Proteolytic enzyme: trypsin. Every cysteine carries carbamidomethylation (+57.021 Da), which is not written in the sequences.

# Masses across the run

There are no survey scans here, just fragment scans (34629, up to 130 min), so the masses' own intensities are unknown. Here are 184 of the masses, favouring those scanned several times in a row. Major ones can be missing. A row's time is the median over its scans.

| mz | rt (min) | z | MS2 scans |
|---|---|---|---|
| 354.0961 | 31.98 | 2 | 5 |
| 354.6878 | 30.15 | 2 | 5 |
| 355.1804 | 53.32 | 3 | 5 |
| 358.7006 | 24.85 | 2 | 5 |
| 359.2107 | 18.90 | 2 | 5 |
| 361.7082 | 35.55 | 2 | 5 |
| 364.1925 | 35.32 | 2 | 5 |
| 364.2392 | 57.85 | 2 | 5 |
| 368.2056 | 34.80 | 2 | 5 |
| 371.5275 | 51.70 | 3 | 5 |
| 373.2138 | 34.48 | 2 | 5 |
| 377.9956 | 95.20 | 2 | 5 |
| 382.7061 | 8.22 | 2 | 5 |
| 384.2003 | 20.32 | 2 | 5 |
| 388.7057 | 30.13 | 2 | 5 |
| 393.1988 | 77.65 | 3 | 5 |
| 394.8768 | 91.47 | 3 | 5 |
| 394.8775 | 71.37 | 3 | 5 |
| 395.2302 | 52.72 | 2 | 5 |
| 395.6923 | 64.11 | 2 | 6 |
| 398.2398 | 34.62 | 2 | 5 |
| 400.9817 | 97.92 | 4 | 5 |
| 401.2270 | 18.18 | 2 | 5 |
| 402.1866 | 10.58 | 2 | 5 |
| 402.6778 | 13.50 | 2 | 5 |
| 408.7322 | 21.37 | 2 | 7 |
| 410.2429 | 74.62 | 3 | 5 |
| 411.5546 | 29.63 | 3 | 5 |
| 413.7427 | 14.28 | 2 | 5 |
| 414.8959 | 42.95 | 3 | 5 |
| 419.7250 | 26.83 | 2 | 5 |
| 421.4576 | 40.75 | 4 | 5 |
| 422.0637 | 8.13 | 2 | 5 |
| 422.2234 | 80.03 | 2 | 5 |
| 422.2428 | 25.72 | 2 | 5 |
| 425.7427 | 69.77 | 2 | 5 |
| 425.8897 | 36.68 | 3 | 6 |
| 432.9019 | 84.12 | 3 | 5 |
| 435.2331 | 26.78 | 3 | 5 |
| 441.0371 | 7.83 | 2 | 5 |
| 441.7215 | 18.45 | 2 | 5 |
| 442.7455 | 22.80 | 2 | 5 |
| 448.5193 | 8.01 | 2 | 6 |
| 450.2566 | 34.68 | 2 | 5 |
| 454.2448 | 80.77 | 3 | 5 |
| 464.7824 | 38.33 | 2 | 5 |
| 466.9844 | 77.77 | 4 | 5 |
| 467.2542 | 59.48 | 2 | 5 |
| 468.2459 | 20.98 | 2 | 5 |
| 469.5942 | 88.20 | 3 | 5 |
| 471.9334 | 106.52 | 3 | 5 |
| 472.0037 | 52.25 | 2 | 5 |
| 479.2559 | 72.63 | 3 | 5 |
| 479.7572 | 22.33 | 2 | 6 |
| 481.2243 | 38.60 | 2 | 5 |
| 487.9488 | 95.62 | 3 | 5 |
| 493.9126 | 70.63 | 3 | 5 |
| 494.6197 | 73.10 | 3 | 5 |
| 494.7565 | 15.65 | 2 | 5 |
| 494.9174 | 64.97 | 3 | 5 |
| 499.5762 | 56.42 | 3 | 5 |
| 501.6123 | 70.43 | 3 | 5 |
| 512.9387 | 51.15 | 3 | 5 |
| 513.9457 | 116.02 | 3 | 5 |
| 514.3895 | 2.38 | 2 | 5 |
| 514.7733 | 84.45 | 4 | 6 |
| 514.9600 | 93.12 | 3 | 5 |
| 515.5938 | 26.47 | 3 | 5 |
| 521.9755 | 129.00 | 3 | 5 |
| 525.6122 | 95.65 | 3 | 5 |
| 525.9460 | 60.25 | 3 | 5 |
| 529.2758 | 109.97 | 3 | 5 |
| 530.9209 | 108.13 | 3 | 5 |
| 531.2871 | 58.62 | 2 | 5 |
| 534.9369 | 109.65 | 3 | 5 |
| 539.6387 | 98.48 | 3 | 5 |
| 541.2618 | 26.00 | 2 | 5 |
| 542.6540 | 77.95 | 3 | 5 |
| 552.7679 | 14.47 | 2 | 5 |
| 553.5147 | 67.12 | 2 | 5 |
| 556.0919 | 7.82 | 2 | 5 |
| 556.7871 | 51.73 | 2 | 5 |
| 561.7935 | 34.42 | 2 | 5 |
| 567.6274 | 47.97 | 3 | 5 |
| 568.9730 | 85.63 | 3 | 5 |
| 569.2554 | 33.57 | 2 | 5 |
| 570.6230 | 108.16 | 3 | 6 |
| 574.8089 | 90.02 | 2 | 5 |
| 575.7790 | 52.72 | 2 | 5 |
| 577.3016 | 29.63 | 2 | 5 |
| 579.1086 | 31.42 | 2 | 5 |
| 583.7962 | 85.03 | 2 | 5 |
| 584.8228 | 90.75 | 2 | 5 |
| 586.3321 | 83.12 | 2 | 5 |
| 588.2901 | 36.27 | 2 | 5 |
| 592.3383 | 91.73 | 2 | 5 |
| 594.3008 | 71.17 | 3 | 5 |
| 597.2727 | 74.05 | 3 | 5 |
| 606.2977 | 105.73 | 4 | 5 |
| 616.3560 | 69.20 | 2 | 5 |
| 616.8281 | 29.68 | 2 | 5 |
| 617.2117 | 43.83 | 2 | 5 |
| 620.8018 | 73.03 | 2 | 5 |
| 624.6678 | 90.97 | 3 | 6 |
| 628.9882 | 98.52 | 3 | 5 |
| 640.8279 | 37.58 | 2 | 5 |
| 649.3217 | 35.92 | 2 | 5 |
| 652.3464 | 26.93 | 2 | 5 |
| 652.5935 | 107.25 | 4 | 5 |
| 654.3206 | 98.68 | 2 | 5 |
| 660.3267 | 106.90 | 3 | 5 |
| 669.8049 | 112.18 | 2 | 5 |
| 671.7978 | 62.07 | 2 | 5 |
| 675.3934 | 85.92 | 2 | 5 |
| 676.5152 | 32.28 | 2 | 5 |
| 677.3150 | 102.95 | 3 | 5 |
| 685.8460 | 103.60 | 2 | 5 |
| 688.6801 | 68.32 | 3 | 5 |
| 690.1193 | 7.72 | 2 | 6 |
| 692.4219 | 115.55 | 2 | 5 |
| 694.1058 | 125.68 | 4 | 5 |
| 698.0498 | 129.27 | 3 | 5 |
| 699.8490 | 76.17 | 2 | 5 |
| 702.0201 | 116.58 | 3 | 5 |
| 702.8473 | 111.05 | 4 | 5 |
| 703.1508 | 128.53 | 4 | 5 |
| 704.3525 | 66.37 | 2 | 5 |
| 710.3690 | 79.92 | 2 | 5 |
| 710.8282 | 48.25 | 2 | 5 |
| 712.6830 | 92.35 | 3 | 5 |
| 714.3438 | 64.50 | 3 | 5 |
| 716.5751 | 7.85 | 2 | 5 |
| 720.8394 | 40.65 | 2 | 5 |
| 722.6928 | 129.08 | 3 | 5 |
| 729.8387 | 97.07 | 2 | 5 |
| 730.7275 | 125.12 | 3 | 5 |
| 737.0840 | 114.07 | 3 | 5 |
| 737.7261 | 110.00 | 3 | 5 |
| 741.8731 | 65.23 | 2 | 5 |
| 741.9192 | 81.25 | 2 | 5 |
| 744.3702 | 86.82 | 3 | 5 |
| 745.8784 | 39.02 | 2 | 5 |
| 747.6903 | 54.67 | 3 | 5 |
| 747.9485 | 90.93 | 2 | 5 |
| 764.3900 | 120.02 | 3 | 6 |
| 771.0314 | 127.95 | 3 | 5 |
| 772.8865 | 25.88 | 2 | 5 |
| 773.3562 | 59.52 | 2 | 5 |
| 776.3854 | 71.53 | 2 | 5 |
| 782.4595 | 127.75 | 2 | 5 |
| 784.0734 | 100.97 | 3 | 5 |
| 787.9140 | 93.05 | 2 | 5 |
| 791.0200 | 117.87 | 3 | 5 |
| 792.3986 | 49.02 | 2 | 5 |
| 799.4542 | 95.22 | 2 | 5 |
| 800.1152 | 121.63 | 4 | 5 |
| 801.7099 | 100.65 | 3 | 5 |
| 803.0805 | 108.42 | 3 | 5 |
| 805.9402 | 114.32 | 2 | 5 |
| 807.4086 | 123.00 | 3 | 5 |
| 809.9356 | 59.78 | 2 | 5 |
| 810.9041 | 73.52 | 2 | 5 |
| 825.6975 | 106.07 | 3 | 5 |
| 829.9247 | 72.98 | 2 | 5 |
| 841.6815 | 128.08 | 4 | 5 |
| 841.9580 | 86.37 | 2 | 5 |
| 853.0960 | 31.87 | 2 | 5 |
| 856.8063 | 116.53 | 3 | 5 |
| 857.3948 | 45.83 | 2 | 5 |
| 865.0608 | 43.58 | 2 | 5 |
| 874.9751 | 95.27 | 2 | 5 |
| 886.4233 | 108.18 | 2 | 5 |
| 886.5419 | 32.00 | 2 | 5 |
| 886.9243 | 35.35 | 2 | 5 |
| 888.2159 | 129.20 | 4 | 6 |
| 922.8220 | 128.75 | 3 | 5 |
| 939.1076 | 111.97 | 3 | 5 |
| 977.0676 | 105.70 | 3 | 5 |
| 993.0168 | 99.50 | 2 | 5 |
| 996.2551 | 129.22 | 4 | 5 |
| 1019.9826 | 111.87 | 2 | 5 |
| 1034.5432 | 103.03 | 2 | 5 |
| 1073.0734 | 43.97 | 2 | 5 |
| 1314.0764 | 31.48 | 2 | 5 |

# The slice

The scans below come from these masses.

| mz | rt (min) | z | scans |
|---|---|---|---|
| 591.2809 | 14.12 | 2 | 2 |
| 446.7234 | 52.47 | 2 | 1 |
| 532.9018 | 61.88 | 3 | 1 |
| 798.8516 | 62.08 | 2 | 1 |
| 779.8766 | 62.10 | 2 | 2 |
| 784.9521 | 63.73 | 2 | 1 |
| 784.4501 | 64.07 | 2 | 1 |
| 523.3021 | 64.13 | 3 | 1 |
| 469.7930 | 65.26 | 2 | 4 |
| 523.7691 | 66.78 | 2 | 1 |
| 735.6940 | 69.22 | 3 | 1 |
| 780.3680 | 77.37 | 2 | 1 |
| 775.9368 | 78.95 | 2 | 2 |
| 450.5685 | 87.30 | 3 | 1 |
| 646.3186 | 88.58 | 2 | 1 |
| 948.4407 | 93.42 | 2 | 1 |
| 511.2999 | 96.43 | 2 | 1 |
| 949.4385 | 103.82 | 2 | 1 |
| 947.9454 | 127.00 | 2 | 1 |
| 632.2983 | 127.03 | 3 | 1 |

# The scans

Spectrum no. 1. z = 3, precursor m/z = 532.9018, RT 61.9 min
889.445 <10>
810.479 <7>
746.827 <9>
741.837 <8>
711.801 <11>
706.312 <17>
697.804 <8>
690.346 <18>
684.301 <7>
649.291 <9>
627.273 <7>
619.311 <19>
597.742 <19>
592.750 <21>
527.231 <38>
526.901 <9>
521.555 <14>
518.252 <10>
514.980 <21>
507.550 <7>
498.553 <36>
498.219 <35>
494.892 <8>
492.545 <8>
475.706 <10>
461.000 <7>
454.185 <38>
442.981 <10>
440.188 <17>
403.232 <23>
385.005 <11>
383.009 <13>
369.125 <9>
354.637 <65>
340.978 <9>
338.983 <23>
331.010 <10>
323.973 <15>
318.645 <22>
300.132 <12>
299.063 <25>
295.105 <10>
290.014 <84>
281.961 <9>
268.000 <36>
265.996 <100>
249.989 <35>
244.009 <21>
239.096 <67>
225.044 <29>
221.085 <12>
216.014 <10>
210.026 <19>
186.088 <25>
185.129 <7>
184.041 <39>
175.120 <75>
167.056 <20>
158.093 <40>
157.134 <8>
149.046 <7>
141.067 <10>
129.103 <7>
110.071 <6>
Proposed sequence: NANIAADAQATDIDR, carrying a calcium ion in place of two protons (+37.947 Da) at an undetermined site (good)
Matched peaks: 175.120 (y1), 403.232 (y3), 619.311 (y5), 690.346 (y6), 889.445 (y8), 592.750 (y11²⁺), 649.291 (y12²⁺), 706.312 (y13²⁺), 741.837 (y14²⁺), 494.892 (y14³⁺), 186.088 (b2), 300.132 (b3), 697.804 (y13-NH3²⁺), 158.093 (a2), 526.901 (p-H2O³⁺), 527.231 (p-NH3³⁺)

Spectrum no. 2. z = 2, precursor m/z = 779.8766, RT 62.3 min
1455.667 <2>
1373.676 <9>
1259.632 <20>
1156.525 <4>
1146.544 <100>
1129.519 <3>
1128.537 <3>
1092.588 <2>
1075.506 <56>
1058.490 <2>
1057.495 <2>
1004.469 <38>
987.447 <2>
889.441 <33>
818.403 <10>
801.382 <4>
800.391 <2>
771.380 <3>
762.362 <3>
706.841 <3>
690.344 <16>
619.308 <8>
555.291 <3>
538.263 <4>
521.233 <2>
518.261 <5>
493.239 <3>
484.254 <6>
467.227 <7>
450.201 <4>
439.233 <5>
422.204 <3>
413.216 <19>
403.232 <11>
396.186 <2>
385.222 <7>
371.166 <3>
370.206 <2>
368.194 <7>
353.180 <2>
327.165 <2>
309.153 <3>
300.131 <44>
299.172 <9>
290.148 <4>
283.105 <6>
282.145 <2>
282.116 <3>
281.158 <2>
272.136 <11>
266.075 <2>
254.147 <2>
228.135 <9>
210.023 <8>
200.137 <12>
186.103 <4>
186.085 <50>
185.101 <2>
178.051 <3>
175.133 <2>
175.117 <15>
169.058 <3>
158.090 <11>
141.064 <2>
Compared with scan 1, this peptide measures about 37.94 Da lighter. Recurring here: scan 1's b3, y3, y5, y6 and y8.
Proposed sequence: NANIAADAQATDIDR (firm)
Matched peaks: 290.148 (y2), 403.232 (y3), 518.261 (y4), 619.308 (y5), 690.344 (y6), 818.403 (y7), 889.441 (y8), 1004.469 (y9), 1075.506 (y10), 1146.544 (y11), 1259.632 (y12), 1373.676 (y13), 300.131 (b3), 413.216 (b4), 484.254 (b5), 555.291 (b6), 1156.525 (b12), 385.222 (y3-H2O), 800.391 (y7-H2O), 801.382 (y7-NH3), 987.447 (y9-NH3), 1057.495 (y10-H2O), 1058.490 (y10-NH3), 1128.537 (y11-H2O), 1129.519 (y11-NH3), 283.105 (b3-NH3), 396.186 (b4-NH3), 467.227 (b5-NH3), 272.136 (a3), 228.135 (int. NI), 299.172 (int. ANI)

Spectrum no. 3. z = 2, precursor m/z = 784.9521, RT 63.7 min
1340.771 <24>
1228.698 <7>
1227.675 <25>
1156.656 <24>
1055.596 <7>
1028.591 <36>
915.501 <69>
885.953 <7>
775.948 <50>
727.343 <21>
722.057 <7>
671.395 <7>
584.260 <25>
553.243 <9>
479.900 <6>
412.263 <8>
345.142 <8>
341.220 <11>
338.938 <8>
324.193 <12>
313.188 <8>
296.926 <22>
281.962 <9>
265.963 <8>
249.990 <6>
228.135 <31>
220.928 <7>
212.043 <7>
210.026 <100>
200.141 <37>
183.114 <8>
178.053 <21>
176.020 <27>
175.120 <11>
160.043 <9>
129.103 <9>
Proposed sequence: QVIAQIGNENVVKR selected as M+1 (good)
Matched peaks: 175.120 (y1), 915.501 (y8), 1028.591 (y9), 1156.656 (y10), 1227.675 (y11), 1340.771 (y12), 228.135 (b2), 341.220 (b3), 412.263 (b4), 324.193 (b3-NH3), 200.141 (a2), 775.948 (p-NH3²⁺), 313.188 (int. IAQ)

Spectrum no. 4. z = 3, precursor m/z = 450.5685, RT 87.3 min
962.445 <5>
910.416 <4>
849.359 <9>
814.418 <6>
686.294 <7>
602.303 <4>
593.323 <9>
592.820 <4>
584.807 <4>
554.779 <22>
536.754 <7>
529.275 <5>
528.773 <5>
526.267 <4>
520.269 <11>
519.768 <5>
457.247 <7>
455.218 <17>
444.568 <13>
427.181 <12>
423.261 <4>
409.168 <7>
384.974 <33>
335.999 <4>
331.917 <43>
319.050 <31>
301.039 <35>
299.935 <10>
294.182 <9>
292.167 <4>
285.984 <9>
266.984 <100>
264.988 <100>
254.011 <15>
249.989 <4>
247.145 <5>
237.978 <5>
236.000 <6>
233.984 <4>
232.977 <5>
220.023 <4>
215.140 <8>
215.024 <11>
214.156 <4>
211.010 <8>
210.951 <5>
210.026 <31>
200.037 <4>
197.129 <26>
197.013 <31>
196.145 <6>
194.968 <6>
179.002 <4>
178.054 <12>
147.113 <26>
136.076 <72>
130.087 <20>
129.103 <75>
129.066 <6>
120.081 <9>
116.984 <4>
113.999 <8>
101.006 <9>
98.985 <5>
Proposed sequence: QIGMRPEDYLK (fair)
Matched peaks: 147.113 (y1), 423.261 (y3), 526.267 (y8²⁺), 554.779 (y9²⁺), 602.303 (b10²⁺), 129.103 (y1-H2O), 130.087 (y1-NH3), 910.416 (b8-NH3), 455.218 (b8-H2O²⁺), 536.754 (b9-H2O²⁺), 214.156 (a2), 444.568 (p-H2O³⁺), 136.076 (imm Y)

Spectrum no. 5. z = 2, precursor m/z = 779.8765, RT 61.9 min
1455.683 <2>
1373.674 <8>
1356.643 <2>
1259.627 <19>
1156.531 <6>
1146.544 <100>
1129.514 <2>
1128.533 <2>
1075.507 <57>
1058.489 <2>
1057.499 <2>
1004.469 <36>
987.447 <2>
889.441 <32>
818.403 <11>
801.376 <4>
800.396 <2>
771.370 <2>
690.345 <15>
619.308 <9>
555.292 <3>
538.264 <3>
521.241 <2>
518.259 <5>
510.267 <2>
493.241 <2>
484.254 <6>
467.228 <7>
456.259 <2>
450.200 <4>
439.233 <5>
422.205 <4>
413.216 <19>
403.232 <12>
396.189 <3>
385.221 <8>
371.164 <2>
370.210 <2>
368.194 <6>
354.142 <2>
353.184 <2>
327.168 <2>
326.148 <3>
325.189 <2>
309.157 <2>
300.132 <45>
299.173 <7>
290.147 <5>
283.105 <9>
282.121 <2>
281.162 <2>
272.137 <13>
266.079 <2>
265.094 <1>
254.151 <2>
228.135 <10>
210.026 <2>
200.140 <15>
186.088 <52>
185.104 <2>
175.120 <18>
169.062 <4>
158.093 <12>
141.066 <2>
The same precursor as scan 2 and at about the same time. The peaks in common include scan 2's y6, y7, y8, y9, y10, y11, y12 and y13.
Proposed sequence: NANIAADAQATDIDR (firm)
Matched peaks: 175.120 (y1), 290.147 (y2), 403.232 (y3), 518.259 (y4), 619.308 (y5), 690.345 (y6), 818.403 (y7), 889.441 (y8), 1004.469 (y9), 1075.507 (y10), 1146.544 (y11), 1259.627 (y12), 1373.674 (y13), 186.088 (b2), 300.132 (b3), 413.216 (b4), 484.254 (b5), 555.292 (b6), 1156.531 (b12), 385.221 (y3-H2O), 800.396 (y7-H2O), 801.376 (y7-NH3), 987.447 (y9-NH3), 1057.499 (y10-H2O), 1058.489 (y10-NH3), 1128.533 (y11-H2O), 1129.514 (y11-NH3), 1356.643 (y13-NH3), 169.062 (b2-NH3), 282.121 (b3-H2O), 283.105 (b3-NH3), 396.189 (b4-NH3), 467.228 (b5-NH3), 158.093 (a2), 272.137 (a3), 456.259 (a5), 771.370 (p-NH3²⁺), 200.140 (int. NI-CO), 228.135 (int. NI), 299.173 (int. ANI), 370.210 (int. ANIA)

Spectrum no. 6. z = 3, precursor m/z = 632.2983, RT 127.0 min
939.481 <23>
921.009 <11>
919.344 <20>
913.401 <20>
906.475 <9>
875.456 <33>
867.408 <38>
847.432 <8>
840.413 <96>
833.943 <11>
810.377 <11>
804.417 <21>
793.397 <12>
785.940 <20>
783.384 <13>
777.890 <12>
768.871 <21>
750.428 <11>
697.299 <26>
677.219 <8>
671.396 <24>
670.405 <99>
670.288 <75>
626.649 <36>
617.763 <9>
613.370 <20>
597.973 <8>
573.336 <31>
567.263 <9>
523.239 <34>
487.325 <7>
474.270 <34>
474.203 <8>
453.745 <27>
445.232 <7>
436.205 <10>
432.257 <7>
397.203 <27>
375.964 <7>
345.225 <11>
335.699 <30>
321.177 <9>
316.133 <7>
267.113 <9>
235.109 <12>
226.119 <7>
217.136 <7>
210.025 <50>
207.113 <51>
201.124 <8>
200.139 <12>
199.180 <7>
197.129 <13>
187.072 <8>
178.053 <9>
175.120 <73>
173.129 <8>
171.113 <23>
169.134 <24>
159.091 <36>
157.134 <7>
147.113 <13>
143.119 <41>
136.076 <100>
Proposed sequence: SFTGWETFVGIFSDSSK (firm)
Matched peaks: 147.113 (y1), 321.177 (y3), 436.205 (y4), 523.239 (y5), 783.384 (y7), 840.413 (y8), 939.481 (y9), 235.109 (b2), 207.113 (a2), 474.203 (int. TGWE), 159.091 (imm W)

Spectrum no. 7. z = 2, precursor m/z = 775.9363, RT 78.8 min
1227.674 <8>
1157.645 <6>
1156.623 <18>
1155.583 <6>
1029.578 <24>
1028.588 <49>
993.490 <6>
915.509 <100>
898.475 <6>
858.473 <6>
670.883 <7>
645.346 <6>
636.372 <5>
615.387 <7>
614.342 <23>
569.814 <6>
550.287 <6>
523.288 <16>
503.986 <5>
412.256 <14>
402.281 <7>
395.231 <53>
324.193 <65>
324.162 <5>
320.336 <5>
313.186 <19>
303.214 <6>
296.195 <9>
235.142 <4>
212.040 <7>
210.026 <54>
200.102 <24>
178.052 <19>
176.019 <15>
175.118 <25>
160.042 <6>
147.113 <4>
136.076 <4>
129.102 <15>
Proposed sequence: [Gln->pyro-Glu]-QVIAQIGNENVVKR (firm)
Matched peaks: 175.118 (y1), 303.214 (y2), 402.281 (y3), 615.387 (y5), 858.473 (y7), 915.509 (y8), 1028.588 (y9), 1156.623 (y10), 1227.674 (y11), 614.342 (y11²⁺), 670.883 (y12²⁺), 324.193 (b3), 395.231 (b4), 523.288 (b5), 636.372 (b6), 898.475 (y8-NH3), 569.814 (y10-H2O²⁺), 296.195 (a3), 200.102 (int. AQ), 313.186 (int. IAQ), 412.256 (int. VIAQ)

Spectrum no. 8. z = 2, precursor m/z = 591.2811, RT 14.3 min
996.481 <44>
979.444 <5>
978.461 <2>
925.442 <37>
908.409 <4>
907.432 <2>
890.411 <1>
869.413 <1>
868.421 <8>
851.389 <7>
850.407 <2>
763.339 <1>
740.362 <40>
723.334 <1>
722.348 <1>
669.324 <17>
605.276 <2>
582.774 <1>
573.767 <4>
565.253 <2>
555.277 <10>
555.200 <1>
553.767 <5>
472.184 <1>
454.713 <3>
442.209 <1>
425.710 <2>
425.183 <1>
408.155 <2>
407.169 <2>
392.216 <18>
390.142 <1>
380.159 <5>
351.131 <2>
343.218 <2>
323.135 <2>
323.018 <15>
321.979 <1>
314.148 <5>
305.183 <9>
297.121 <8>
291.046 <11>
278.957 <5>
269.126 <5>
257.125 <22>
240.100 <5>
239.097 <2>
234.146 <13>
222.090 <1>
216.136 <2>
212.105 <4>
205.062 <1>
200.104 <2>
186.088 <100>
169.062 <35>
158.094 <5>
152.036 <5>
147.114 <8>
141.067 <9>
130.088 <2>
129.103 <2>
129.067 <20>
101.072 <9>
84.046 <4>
Proposed sequence: GQAGQANYSASK (firm)
Matched peaks: 147.114 (y1), 234.146 (y2), 305.183 (y3), 392.216 (y4), 555.277 (y5), 669.324 (y6), 740.362 (y7), 868.421 (y8), 925.442 (y9), 996.481 (y10), 186.088 (b2), 257.125 (b3), 314.148 (b4), 442.209 (b5), 129.103 (y1-H2O), 130.088 (y1-NH3), 216.136 (y2-H2O), 722.348 (y7-H2O), 723.334 (y7-NH3), 850.407 (y8-H2O), 851.389 (y8-NH3), 425.710 (y8-H2O²⁺), 907.432 (y9-H2O), 908.409 (y9-NH3), 454.713 (y9-NH3²⁺), 978.461 (y10-H2O), 553.767 (y11-H2O²⁺), 169.062 (b2-NH3), 240.100 (b3-NH3), 297.121 (b4-NH3), 425.183 (b5-NH3), 158.094 (a2), 582.774 (p-NH3²⁺), 129.067 (int. AG), 200.104 (int. QA), 84.046 (imm Q-NH3), 101.072 (imm Q)

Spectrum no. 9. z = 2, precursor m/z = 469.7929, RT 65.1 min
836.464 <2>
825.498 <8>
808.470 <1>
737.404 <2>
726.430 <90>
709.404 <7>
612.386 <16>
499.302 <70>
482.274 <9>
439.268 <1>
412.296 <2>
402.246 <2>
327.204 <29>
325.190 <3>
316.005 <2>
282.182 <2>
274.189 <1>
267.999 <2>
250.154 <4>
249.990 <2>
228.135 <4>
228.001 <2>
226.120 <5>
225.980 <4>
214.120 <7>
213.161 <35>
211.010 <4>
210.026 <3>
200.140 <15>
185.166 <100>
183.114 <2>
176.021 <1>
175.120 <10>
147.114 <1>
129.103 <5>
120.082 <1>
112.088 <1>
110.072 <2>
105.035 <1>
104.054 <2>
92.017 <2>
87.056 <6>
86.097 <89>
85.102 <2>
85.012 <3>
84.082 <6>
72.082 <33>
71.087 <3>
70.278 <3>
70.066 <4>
Proposed sequence: LVNLPQVR (firm)
Matched peaks: 175.120 (y1), 274.189 (y2), 402.246 (y3), 499.302 (y4), 250.154 (y4²⁺), 612.386 (y5), 726.430 (y6), 825.498 (y7), 213.161 (b2), 327.204 (b3), 482.274 (y4-NH3), 709.404 (y6-NH3), 808.470 (y7-NH3), 185.166 (a2), 200.140 (int. NL-CO), 214.120 (int. VN), 226.120 (int. PQ), 228.135 (int. NL), 325.190 (int. NLP), 70.066 (imm P), 72.082 (imm V), 86.097 (imm L/I), 87.056 (imm N), 112.088 (imm R-NH3)

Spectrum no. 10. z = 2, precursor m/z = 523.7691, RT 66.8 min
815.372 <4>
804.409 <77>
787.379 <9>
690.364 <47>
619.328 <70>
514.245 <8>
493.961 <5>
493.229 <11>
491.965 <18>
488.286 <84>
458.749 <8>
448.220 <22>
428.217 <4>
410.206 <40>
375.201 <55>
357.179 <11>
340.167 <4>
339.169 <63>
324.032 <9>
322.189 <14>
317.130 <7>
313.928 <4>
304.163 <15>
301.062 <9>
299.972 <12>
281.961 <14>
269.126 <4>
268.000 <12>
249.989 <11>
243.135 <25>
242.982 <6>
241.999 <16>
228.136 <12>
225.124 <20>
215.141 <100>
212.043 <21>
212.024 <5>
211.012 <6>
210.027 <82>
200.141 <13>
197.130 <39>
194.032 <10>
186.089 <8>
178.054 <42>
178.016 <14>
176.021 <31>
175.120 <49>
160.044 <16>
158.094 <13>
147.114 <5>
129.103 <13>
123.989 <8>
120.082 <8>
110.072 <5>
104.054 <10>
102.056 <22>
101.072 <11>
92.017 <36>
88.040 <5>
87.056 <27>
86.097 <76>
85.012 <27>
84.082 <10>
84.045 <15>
Proposed sequence: ELNAMLAER (firm)
Matched peaks: 175.120 (y1), 304.163 (y2), 375.201 (y3), 488.286 (y4), 619.328 (y5), 690.364 (y6), 804.409 (y7), 243.135 (b2), 357.179 (b3), 428.217 (b4), 158.094 (y1-NH3), 787.379 (y7-NH3), 225.124 (b2-H2O), 339.169 (b3-H2O), 410.206 (b4-H2O), 102.056 (a1), 215.141 (a2), 186.089 (int. NA), 200.141 (int. LN-CO), 228.136 (int. LN), 317.130 (int. NAM), 84.045 (imm E-H2O), 86.097 (imm L/I), 87.056 (imm N), 104.054 (imm M)

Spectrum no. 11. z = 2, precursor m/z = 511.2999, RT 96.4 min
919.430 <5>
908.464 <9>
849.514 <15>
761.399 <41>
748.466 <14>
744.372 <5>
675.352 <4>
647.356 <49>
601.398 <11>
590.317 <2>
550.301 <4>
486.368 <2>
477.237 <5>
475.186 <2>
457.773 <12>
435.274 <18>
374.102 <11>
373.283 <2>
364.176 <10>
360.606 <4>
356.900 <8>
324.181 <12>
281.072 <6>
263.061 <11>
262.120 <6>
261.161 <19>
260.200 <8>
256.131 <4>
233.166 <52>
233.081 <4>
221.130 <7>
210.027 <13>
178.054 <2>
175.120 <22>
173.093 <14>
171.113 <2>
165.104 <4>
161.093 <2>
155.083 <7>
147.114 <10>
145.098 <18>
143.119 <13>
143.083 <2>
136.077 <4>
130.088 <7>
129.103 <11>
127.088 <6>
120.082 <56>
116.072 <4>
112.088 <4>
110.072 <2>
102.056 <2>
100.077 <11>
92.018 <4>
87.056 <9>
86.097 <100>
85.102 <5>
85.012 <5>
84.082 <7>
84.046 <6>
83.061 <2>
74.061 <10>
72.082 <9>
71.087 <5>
Proposed sequence: ATTFDLILK (firm)
Matched peaks: 147.114 (y1), 260.200 (y2), 373.283 (y3), 486.368 (y4), 601.398 (y5), 748.466 (y6), 849.514 (y7), 173.093 (b2), 129.103 (y1-H2O), 130.088 (y1-NH3), 155.083 (b2-H2O), 256.131 (b3-H2O), 145.098 (a2), 477.237 (int. TFDL), 74.061 (imm T), 84.082 (imm K-NH3), 86.097 (imm L/I), 120.082 (imm F)
Probably co-isolated: LFNPDFLR/2 at m/z 511.28, with 175.120 (y1), 261.161 (b2), 435.274 (y3), 550.301 (y4), 647.356 (y5), 761.399 (y6), 908.464 (y7)

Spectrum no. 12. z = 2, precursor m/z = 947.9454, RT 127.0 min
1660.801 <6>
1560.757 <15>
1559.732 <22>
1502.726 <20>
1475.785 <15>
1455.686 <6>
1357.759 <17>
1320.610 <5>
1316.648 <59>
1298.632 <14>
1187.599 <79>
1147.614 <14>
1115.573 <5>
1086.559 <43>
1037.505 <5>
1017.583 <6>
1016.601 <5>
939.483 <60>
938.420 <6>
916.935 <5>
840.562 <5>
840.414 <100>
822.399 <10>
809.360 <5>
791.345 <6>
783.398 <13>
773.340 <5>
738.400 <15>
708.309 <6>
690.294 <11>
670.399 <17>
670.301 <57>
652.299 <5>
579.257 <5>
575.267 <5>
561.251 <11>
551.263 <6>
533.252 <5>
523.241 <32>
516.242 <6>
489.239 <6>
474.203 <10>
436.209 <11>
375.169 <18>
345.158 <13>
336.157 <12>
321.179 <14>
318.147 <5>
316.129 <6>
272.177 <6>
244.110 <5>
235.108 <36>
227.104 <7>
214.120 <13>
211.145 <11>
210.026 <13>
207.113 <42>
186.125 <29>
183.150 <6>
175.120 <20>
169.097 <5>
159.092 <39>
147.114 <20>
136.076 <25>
The same neutral mass as scan 6, at another charge and at about the same time. Recurring here: that scan's b2, y1, y3, y4, y5, y7, y8 and y9.
Proposed sequence: SFTGWETFVGIFSDSSK (firm)
Matched peaks: 147.114 (y1), 321.179 (y3), 436.209 (y4), 523.241 (y5), 670.301 (y6), 783.398 (y7), 840.414 (y8), 939.483 (y9), 1086.559 (y10), 1187.599 (y11), 1316.648 (y12), 1502.726 (y13), 1559.732 (y14), 1660.801 (y15), 235.108 (b2), 336.157 (b3), 579.257 (b5), 708.309 (b6), 809.360 (b7), 652.299 (y6-H2O), 822.399 (y8-H2O), 1298.632 (y12-H2O), 318.147 (b3-H2O), 375.169 (b4-H2O), 561.251 (b5-H2O), 690.294 (b6-H2O), 791.345 (b7-H2O), 938.420 (b8-H2O), 207.113 (a2), 551.263 (a5), 244.110 (int. GW), 316.129 (int. WE), 345.158 (int. TGW), 474.203 (int. TGWE), 159.092 (imm W)

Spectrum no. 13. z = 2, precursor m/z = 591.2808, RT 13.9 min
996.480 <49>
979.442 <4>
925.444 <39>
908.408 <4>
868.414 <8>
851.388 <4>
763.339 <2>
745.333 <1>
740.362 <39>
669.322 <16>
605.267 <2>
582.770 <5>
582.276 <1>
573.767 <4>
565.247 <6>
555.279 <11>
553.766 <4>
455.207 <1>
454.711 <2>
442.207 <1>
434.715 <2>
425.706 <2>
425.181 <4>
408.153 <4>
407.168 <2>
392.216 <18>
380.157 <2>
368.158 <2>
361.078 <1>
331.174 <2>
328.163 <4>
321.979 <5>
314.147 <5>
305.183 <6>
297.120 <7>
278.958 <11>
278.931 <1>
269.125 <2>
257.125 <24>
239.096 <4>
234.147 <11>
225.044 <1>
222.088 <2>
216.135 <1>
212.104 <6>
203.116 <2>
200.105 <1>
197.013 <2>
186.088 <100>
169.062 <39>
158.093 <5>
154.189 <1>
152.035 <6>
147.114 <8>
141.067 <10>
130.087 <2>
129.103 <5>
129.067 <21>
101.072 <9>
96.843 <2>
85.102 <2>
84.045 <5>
Same precursor as scan 8 and at about the same time. Shared peaks include that scan's y3, y4, y5, y6, y7, y8, y9 and y10.
Proposed sequence: GQAGQANYSASK (firm)
Matched peaks: 147.114 (y1), 234.147 (y2), 305.183 (y3), 392.216 (y4), 555.279 (y5), 669.322 (y6), 740.362 (y7), 868.414 (y8), 434.715 (y8²⁺), 925.444 (y9), 996.480 (y10), 186.088 (b2), 257.125 (b3), 314.147 (b4), 442.207 (b5), 129.103 (y1-H2O), 130.087 (y1-NH3), 216.135 (y2-H2O), 851.388 (y8-NH3), 425.706 (y8-H2O²⁺), 908.408 (y9-NH3), 454.711 (y9-NH3²⁺), 553.766 (y11-H2O²⁺), 169.062 (b2-NH3), 297.120 (b4-NH3), 425.181 (b5-NH3), 158.093 (a2), 582.276 (p-H2O²⁺), 582.770 (p-NH3²⁺), 129.067 (int. AG), 200.105 (int. QA), 328.163 (int. AGQA), 84.045 (imm Q-NH3), 101.072 (imm Q)

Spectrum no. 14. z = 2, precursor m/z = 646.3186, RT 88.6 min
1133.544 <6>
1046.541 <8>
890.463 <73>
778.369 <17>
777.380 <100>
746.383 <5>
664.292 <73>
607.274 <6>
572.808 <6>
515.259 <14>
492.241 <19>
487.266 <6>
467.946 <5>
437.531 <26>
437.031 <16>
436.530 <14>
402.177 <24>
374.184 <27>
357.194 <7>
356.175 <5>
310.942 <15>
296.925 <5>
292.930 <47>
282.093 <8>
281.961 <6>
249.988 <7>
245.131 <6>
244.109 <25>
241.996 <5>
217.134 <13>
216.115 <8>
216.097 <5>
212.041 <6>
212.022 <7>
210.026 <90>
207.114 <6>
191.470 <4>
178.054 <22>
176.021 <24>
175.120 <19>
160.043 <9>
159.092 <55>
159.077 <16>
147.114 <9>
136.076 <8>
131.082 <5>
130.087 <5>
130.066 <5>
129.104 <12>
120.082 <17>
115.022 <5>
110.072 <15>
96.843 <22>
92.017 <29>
Proposed sequence: SAGWLLGDETSR (firm)
Matched peaks: 175.120 (y1), 492.241 (y4), 607.274 (y5), 664.292 (y6), 777.380 (y7), 890.463 (y8), 1133.544 (y10), 159.077 (b2), 216.097 (b3), 402.177 (b4), 515.259 (b5), 131.082 (a2), 374.184 (a4), 487.266 (a5), 216.115 (int. GW-CO), 244.109 (int. GW), 357.194 (int. GWL), 159.092 (imm W)

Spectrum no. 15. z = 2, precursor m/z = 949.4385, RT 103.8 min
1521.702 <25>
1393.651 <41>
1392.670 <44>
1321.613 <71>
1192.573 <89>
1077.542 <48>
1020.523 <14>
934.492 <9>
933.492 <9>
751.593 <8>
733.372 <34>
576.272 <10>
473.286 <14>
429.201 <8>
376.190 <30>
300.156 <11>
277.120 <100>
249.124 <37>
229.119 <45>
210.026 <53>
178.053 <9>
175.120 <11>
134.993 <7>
Proposed sequence: FEVEAEN[Deamidated]GSTVMENAIR selected as M+1 (good)
Matched peaks: 175.120 (y1), 473.286 (y4), 733.372 (y6), 933.492 (y8), 1020.523 (y9), 1077.542 (y10), 1192.573 (y11), 1321.613 (y12), 1521.702 (y14), 277.120 (b2), 376.190 (b3), 576.272 (b5), 249.124 (a2), 229.119 (int. EV), 300.156 (int. VEA), 429.201 (int. EVEA), 934.492 (y8 iso1)

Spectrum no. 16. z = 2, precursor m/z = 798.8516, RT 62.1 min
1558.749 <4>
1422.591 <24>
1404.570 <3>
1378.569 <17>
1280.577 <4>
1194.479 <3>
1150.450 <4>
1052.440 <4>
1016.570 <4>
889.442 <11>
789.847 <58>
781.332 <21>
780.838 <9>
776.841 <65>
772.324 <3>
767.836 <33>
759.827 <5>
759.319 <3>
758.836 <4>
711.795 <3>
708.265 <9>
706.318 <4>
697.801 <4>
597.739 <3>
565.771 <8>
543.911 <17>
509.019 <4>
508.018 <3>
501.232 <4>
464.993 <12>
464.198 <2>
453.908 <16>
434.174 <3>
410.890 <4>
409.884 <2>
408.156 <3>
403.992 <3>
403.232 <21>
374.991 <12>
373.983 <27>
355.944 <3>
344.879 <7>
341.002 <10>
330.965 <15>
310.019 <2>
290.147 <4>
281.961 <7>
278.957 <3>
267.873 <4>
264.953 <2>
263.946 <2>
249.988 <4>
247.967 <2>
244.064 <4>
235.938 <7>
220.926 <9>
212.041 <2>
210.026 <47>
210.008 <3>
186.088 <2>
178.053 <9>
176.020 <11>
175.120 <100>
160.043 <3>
Same neutral mass and time as scan 1, whose b2, y3, y8 and y13²⁺ recur. So it is probably the same peptide, although on its own this scan gives no match.
Proposed sequence: none found

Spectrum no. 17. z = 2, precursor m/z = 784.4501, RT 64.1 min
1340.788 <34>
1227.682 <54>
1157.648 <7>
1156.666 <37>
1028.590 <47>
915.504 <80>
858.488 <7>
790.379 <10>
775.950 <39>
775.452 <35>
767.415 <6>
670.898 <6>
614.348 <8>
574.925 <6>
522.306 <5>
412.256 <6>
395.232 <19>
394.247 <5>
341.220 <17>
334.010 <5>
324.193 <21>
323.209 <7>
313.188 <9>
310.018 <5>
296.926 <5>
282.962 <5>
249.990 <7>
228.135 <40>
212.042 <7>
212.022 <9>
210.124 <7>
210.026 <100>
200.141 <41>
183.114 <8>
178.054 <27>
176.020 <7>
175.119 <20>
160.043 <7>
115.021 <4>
Compared with scan 7, the neutral mass is about 17.03 Da heavier. Recurring here: scan 7's y1, y7, y8, y9, y11, y11²⁺ and y12²⁺. Moved by the same mass: that scan's b3 to 341.220, b4 to 412.256.
Proposed sequence: QVIAQIGNENVVKR (firm)
Matched peaks: 175.119 (y1), 858.488 (y7), 915.504 (y8), 1028.590 (y9), 1156.666 (y10), 1227.682 (y11), 614.348 (y11²⁺), 1340.788 (y12), 670.898 (y12²⁺), 228.135 (b2), 341.220 (b3), 412.256 (b4), 210.124 (b2-H2O), 323.209 (b3-H2O), 324.193 (b3-NH3), 394.247 (b4-H2O), 395.232 (b4-NH3), 522.306 (b5-H2O), 200.141 (a2), 775.452 (p-H2O²⁺), 775.950 (p-NH3²⁺), 313.188 (int. IAQ)

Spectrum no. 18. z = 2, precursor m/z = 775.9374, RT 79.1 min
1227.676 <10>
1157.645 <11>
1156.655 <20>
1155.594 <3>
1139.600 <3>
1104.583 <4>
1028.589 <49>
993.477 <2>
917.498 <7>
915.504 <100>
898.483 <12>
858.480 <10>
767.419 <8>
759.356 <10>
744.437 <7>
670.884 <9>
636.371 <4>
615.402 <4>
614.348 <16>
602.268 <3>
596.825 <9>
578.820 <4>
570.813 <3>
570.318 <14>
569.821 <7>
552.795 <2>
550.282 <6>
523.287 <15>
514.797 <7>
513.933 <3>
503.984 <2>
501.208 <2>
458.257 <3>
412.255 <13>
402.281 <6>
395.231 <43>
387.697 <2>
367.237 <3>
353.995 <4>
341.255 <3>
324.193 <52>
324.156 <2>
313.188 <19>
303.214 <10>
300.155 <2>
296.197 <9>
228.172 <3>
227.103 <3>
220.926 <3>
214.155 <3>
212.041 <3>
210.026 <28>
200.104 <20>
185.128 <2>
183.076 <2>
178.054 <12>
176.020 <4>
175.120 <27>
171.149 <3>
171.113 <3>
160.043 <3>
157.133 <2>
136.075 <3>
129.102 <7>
The same precursor as scan 7 and at about the same time. The peaks in common include that scan's y3, y5, y7, y8, y9, y11, y11²⁺ and y12²⁺.
Proposed sequence: [Gln->pyro-Glu]-QVIAQIGNENVVKR (firm)
Matched peaks: 175.120 (y1), 303.214 (y2), 402.281 (y3), 615.402 (y5), 744.437 (y6), 858.480 (y7), 915.504 (y8), 458.257 (y8²⁺), 1028.589 (y9), 514.797 (y9²⁺), 1156.655 (y10), 578.820 (y10²⁺), 1227.676 (y11), 614.348 (y11²⁺), 670.884 (y12²⁺), 324.193 (b3), 395.231 (b4), 523.287 (b5), 636.371 (b6), 898.483 (y8-NH3), 1139.600 (y10-NH3), 569.821 (y10-H2O²⁺), 570.318 (y10-NH3²⁺), 296.197 (a3), 367.237 (a4), 767.419 (p-NH3²⁺), 157.133 (int. IA-CO), 171.113 (int. IG), 185.128 (int. IA), 200.104 (int. AQ), 228.172 (int. VK), 313.188 (int. IAQ), 412.255 (int. VIAQ)

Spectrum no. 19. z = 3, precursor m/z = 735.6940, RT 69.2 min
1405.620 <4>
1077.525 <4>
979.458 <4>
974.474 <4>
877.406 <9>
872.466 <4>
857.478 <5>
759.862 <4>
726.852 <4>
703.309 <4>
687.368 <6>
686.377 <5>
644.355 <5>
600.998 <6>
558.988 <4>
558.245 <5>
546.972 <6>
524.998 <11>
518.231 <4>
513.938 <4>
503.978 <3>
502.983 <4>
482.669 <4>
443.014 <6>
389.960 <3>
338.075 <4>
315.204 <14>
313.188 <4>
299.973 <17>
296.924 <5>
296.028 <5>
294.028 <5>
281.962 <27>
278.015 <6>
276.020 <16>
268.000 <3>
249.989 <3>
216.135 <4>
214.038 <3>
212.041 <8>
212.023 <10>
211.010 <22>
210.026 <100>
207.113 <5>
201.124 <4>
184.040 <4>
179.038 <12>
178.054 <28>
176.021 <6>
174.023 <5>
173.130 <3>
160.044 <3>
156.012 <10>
Proposed sequence: none found

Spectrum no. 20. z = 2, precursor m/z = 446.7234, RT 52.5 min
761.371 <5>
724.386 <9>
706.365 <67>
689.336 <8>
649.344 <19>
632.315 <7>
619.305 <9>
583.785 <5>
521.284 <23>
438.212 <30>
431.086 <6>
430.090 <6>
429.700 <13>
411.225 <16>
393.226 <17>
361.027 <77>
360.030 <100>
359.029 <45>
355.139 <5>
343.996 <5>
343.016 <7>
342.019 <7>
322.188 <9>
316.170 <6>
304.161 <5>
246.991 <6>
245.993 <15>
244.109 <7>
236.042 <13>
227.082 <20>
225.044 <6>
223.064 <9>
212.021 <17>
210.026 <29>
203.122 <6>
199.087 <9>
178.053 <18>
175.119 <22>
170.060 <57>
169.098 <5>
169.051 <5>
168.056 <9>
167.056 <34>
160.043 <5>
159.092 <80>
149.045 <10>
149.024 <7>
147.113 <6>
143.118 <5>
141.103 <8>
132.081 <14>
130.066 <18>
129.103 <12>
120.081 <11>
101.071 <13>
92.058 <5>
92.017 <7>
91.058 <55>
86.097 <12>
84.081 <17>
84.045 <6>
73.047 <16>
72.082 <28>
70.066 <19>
Proposed sequence: WGQQAFR (firm)
Matched peaks: 175.119 (y1), 322.188 (y2), 393.226 (y3), 521.284 (y4), 649.344 (y5), 706.365 (y6), 244.109 (b2), 632.315 (y5-NH3), 689.336 (y6-NH3), 355.139 (b3-NH3), 438.212 (p-NH3²⁺), 84.045 (imm Q-NH3), 101.071 (imm Q), 120.081 (imm F), 159.092 (imm W)

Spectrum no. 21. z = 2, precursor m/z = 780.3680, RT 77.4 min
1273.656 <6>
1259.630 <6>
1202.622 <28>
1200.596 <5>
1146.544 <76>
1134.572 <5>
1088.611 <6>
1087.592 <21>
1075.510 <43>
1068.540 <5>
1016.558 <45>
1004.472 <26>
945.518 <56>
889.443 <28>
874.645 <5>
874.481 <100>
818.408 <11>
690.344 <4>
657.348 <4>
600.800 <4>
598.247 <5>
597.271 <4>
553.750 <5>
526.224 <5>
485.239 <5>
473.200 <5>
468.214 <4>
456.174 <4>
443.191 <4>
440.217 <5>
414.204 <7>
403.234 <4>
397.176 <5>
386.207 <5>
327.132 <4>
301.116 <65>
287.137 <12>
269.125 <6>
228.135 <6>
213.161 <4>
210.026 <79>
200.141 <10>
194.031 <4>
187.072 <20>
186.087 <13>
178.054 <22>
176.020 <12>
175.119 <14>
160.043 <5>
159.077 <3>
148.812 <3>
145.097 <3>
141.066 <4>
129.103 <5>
Against scan 2, this peptide measures about 0.98 Da heavier. Recurring here: scan 2's y3, y6, y7, y8, y9, y10, y11 and y12. Shifted by that mass: scan 2's b3 to 301.116, b4 to 414.204, b5 to 485.239.
Proposed sequence: NAN[Deamidated]IAADAQATDIDR (fair); else N[Deamidated]ANIAADAQATDIDR (speculative)
The fragments leave the site open.
Matched peaks under the best match: 175.119 (y1), 403.234 (y3), 690.344 (y6), 818.408 (y7), 889.443 (y8), 1004.472 (y9), 1075.510 (y10), 1146.544 (y11), 1259.630 (y12), 186.087 (b2), 301.116 (b3), 414.204 (b4), 485.239 (b5), 386.207 (y3-NH3), 397.176 (b4-NH3), 468.214 (b5-NH3)

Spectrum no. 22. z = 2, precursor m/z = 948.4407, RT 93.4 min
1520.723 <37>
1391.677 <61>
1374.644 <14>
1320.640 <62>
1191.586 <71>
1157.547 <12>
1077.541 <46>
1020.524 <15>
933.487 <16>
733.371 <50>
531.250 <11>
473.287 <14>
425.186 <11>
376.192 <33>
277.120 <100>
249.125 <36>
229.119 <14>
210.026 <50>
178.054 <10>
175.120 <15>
Proposed sequence: FEVEAENGSTVMENAIR (firm)
Matched peaks: 175.120 (y1), 473.287 (y4), 733.371 (y6), 933.487 (y8), 1020.524 (y9), 1077.541 (y10), 1191.586 (y11), 1320.640 (y12), 1391.677 (y13), 1520.723 (y14), 277.120 (b2), 376.192 (b3), 1374.644 (y13-NH3), 249.125 (a2), 229.119 (int. EV)

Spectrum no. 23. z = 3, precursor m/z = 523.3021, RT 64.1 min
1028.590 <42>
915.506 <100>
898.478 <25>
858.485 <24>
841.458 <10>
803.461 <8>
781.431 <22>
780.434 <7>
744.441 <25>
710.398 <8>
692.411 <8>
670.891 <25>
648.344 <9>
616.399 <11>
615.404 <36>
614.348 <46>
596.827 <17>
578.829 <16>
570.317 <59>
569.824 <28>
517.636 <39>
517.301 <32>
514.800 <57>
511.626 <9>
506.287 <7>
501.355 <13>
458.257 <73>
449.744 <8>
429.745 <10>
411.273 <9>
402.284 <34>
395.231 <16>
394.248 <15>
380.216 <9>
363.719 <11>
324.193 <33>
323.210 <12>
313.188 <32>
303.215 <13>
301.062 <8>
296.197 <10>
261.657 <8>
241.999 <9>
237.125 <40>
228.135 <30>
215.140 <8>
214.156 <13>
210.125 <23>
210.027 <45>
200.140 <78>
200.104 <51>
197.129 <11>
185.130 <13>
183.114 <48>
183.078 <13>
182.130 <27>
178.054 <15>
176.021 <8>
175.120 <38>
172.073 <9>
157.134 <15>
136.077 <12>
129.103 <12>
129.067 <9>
The same neutral mass as scan 17, at another charge and at about the same time. Shared peaks include scan 17's b2, y1, y7, y8, y9, y11²⁺ and y12²⁺.
Proposed sequence: QVIAQIGNENVVKR (firm)
Matched peaks: 175.120 (y1), 303.215 (y2), 402.284 (y3), 501.355 (y4), 615.404 (y5), 744.441 (y6), 858.485 (y7), 429.745 (y7²⁺), 915.506 (y8), 458.257 (y8²⁺), 1028.590 (y9), 514.800 (y9²⁺), 578.829 (y10²⁺), 614.348 (y11²⁺), 670.891 (y12²⁺), 228.135 (b2), 363.719 (y6-H2O²⁺), 841.458 (y7-NH3), 898.478 (y8-NH3), 449.744 (y8-NH3²⁺), 506.287 (y9-NH3²⁺), 569.824 (y10-H2O²⁺), 570.317 (y10-NH3²⁺), 210.125 (b2-H2O), 323.210 (b3-H2O), 324.193 (b3-NH3), 394.248 (b4-H2O), 395.231 (b4-NH3), 692.411 (b7-H2O), 200.140 (a2), 517.301 (p-H2O³⁺), 157.134 (int. IA-CO), 172.073 (int. GN), 185.130 (int. IA), 200.104 (int. AQ), 313.188 (int. IAQ), 517.636 (p-H2O³⁺ iso1)

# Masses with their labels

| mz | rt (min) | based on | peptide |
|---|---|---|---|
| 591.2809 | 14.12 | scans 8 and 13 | GQAGQANYSASK |
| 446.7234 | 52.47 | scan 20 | WGQQAFR |
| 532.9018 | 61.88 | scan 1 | NANIAADAQATDIDR + a calcium ion in place of two protons (+37.947 Da) (site open) |
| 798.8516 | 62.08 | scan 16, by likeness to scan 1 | NANIAADAQATDIDR with a calcium ion in place of two protons (+37.947 Da); the site is not settled |
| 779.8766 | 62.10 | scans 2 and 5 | NANIAADAQATDIDR |
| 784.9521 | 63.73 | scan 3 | QVIAQIGNENVVKR selected as M+1 |
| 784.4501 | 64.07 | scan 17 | QVIAQIGNENVVKR |
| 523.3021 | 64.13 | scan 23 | QVIAQIGNENVVKR |
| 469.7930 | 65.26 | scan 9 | LVNLPQVR |
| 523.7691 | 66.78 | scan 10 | ELNAMLAER |
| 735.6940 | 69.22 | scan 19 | no label |
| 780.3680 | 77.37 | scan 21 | NAN[Deamidated]IAADAQATDIDR (site uncertain) |
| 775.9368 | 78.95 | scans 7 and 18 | [Gln->pyro-Glu]-QVIAQIGNENVVKR |
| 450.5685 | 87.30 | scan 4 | QIGMRPEDYLK (uncertain) |
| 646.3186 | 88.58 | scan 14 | SAGWLLGDETSR |
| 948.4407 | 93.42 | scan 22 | FEVEAENGSTVMENAIR |
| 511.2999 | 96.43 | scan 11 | ATTFDLILK |
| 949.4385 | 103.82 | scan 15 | FEVEAEN[Deamidated]GSTVMENAIR selected as M+1 |
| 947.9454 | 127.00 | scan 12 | SFTGWETFVGIFSDSSK |
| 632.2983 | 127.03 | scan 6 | SFTGWETFVGIFSDSSK |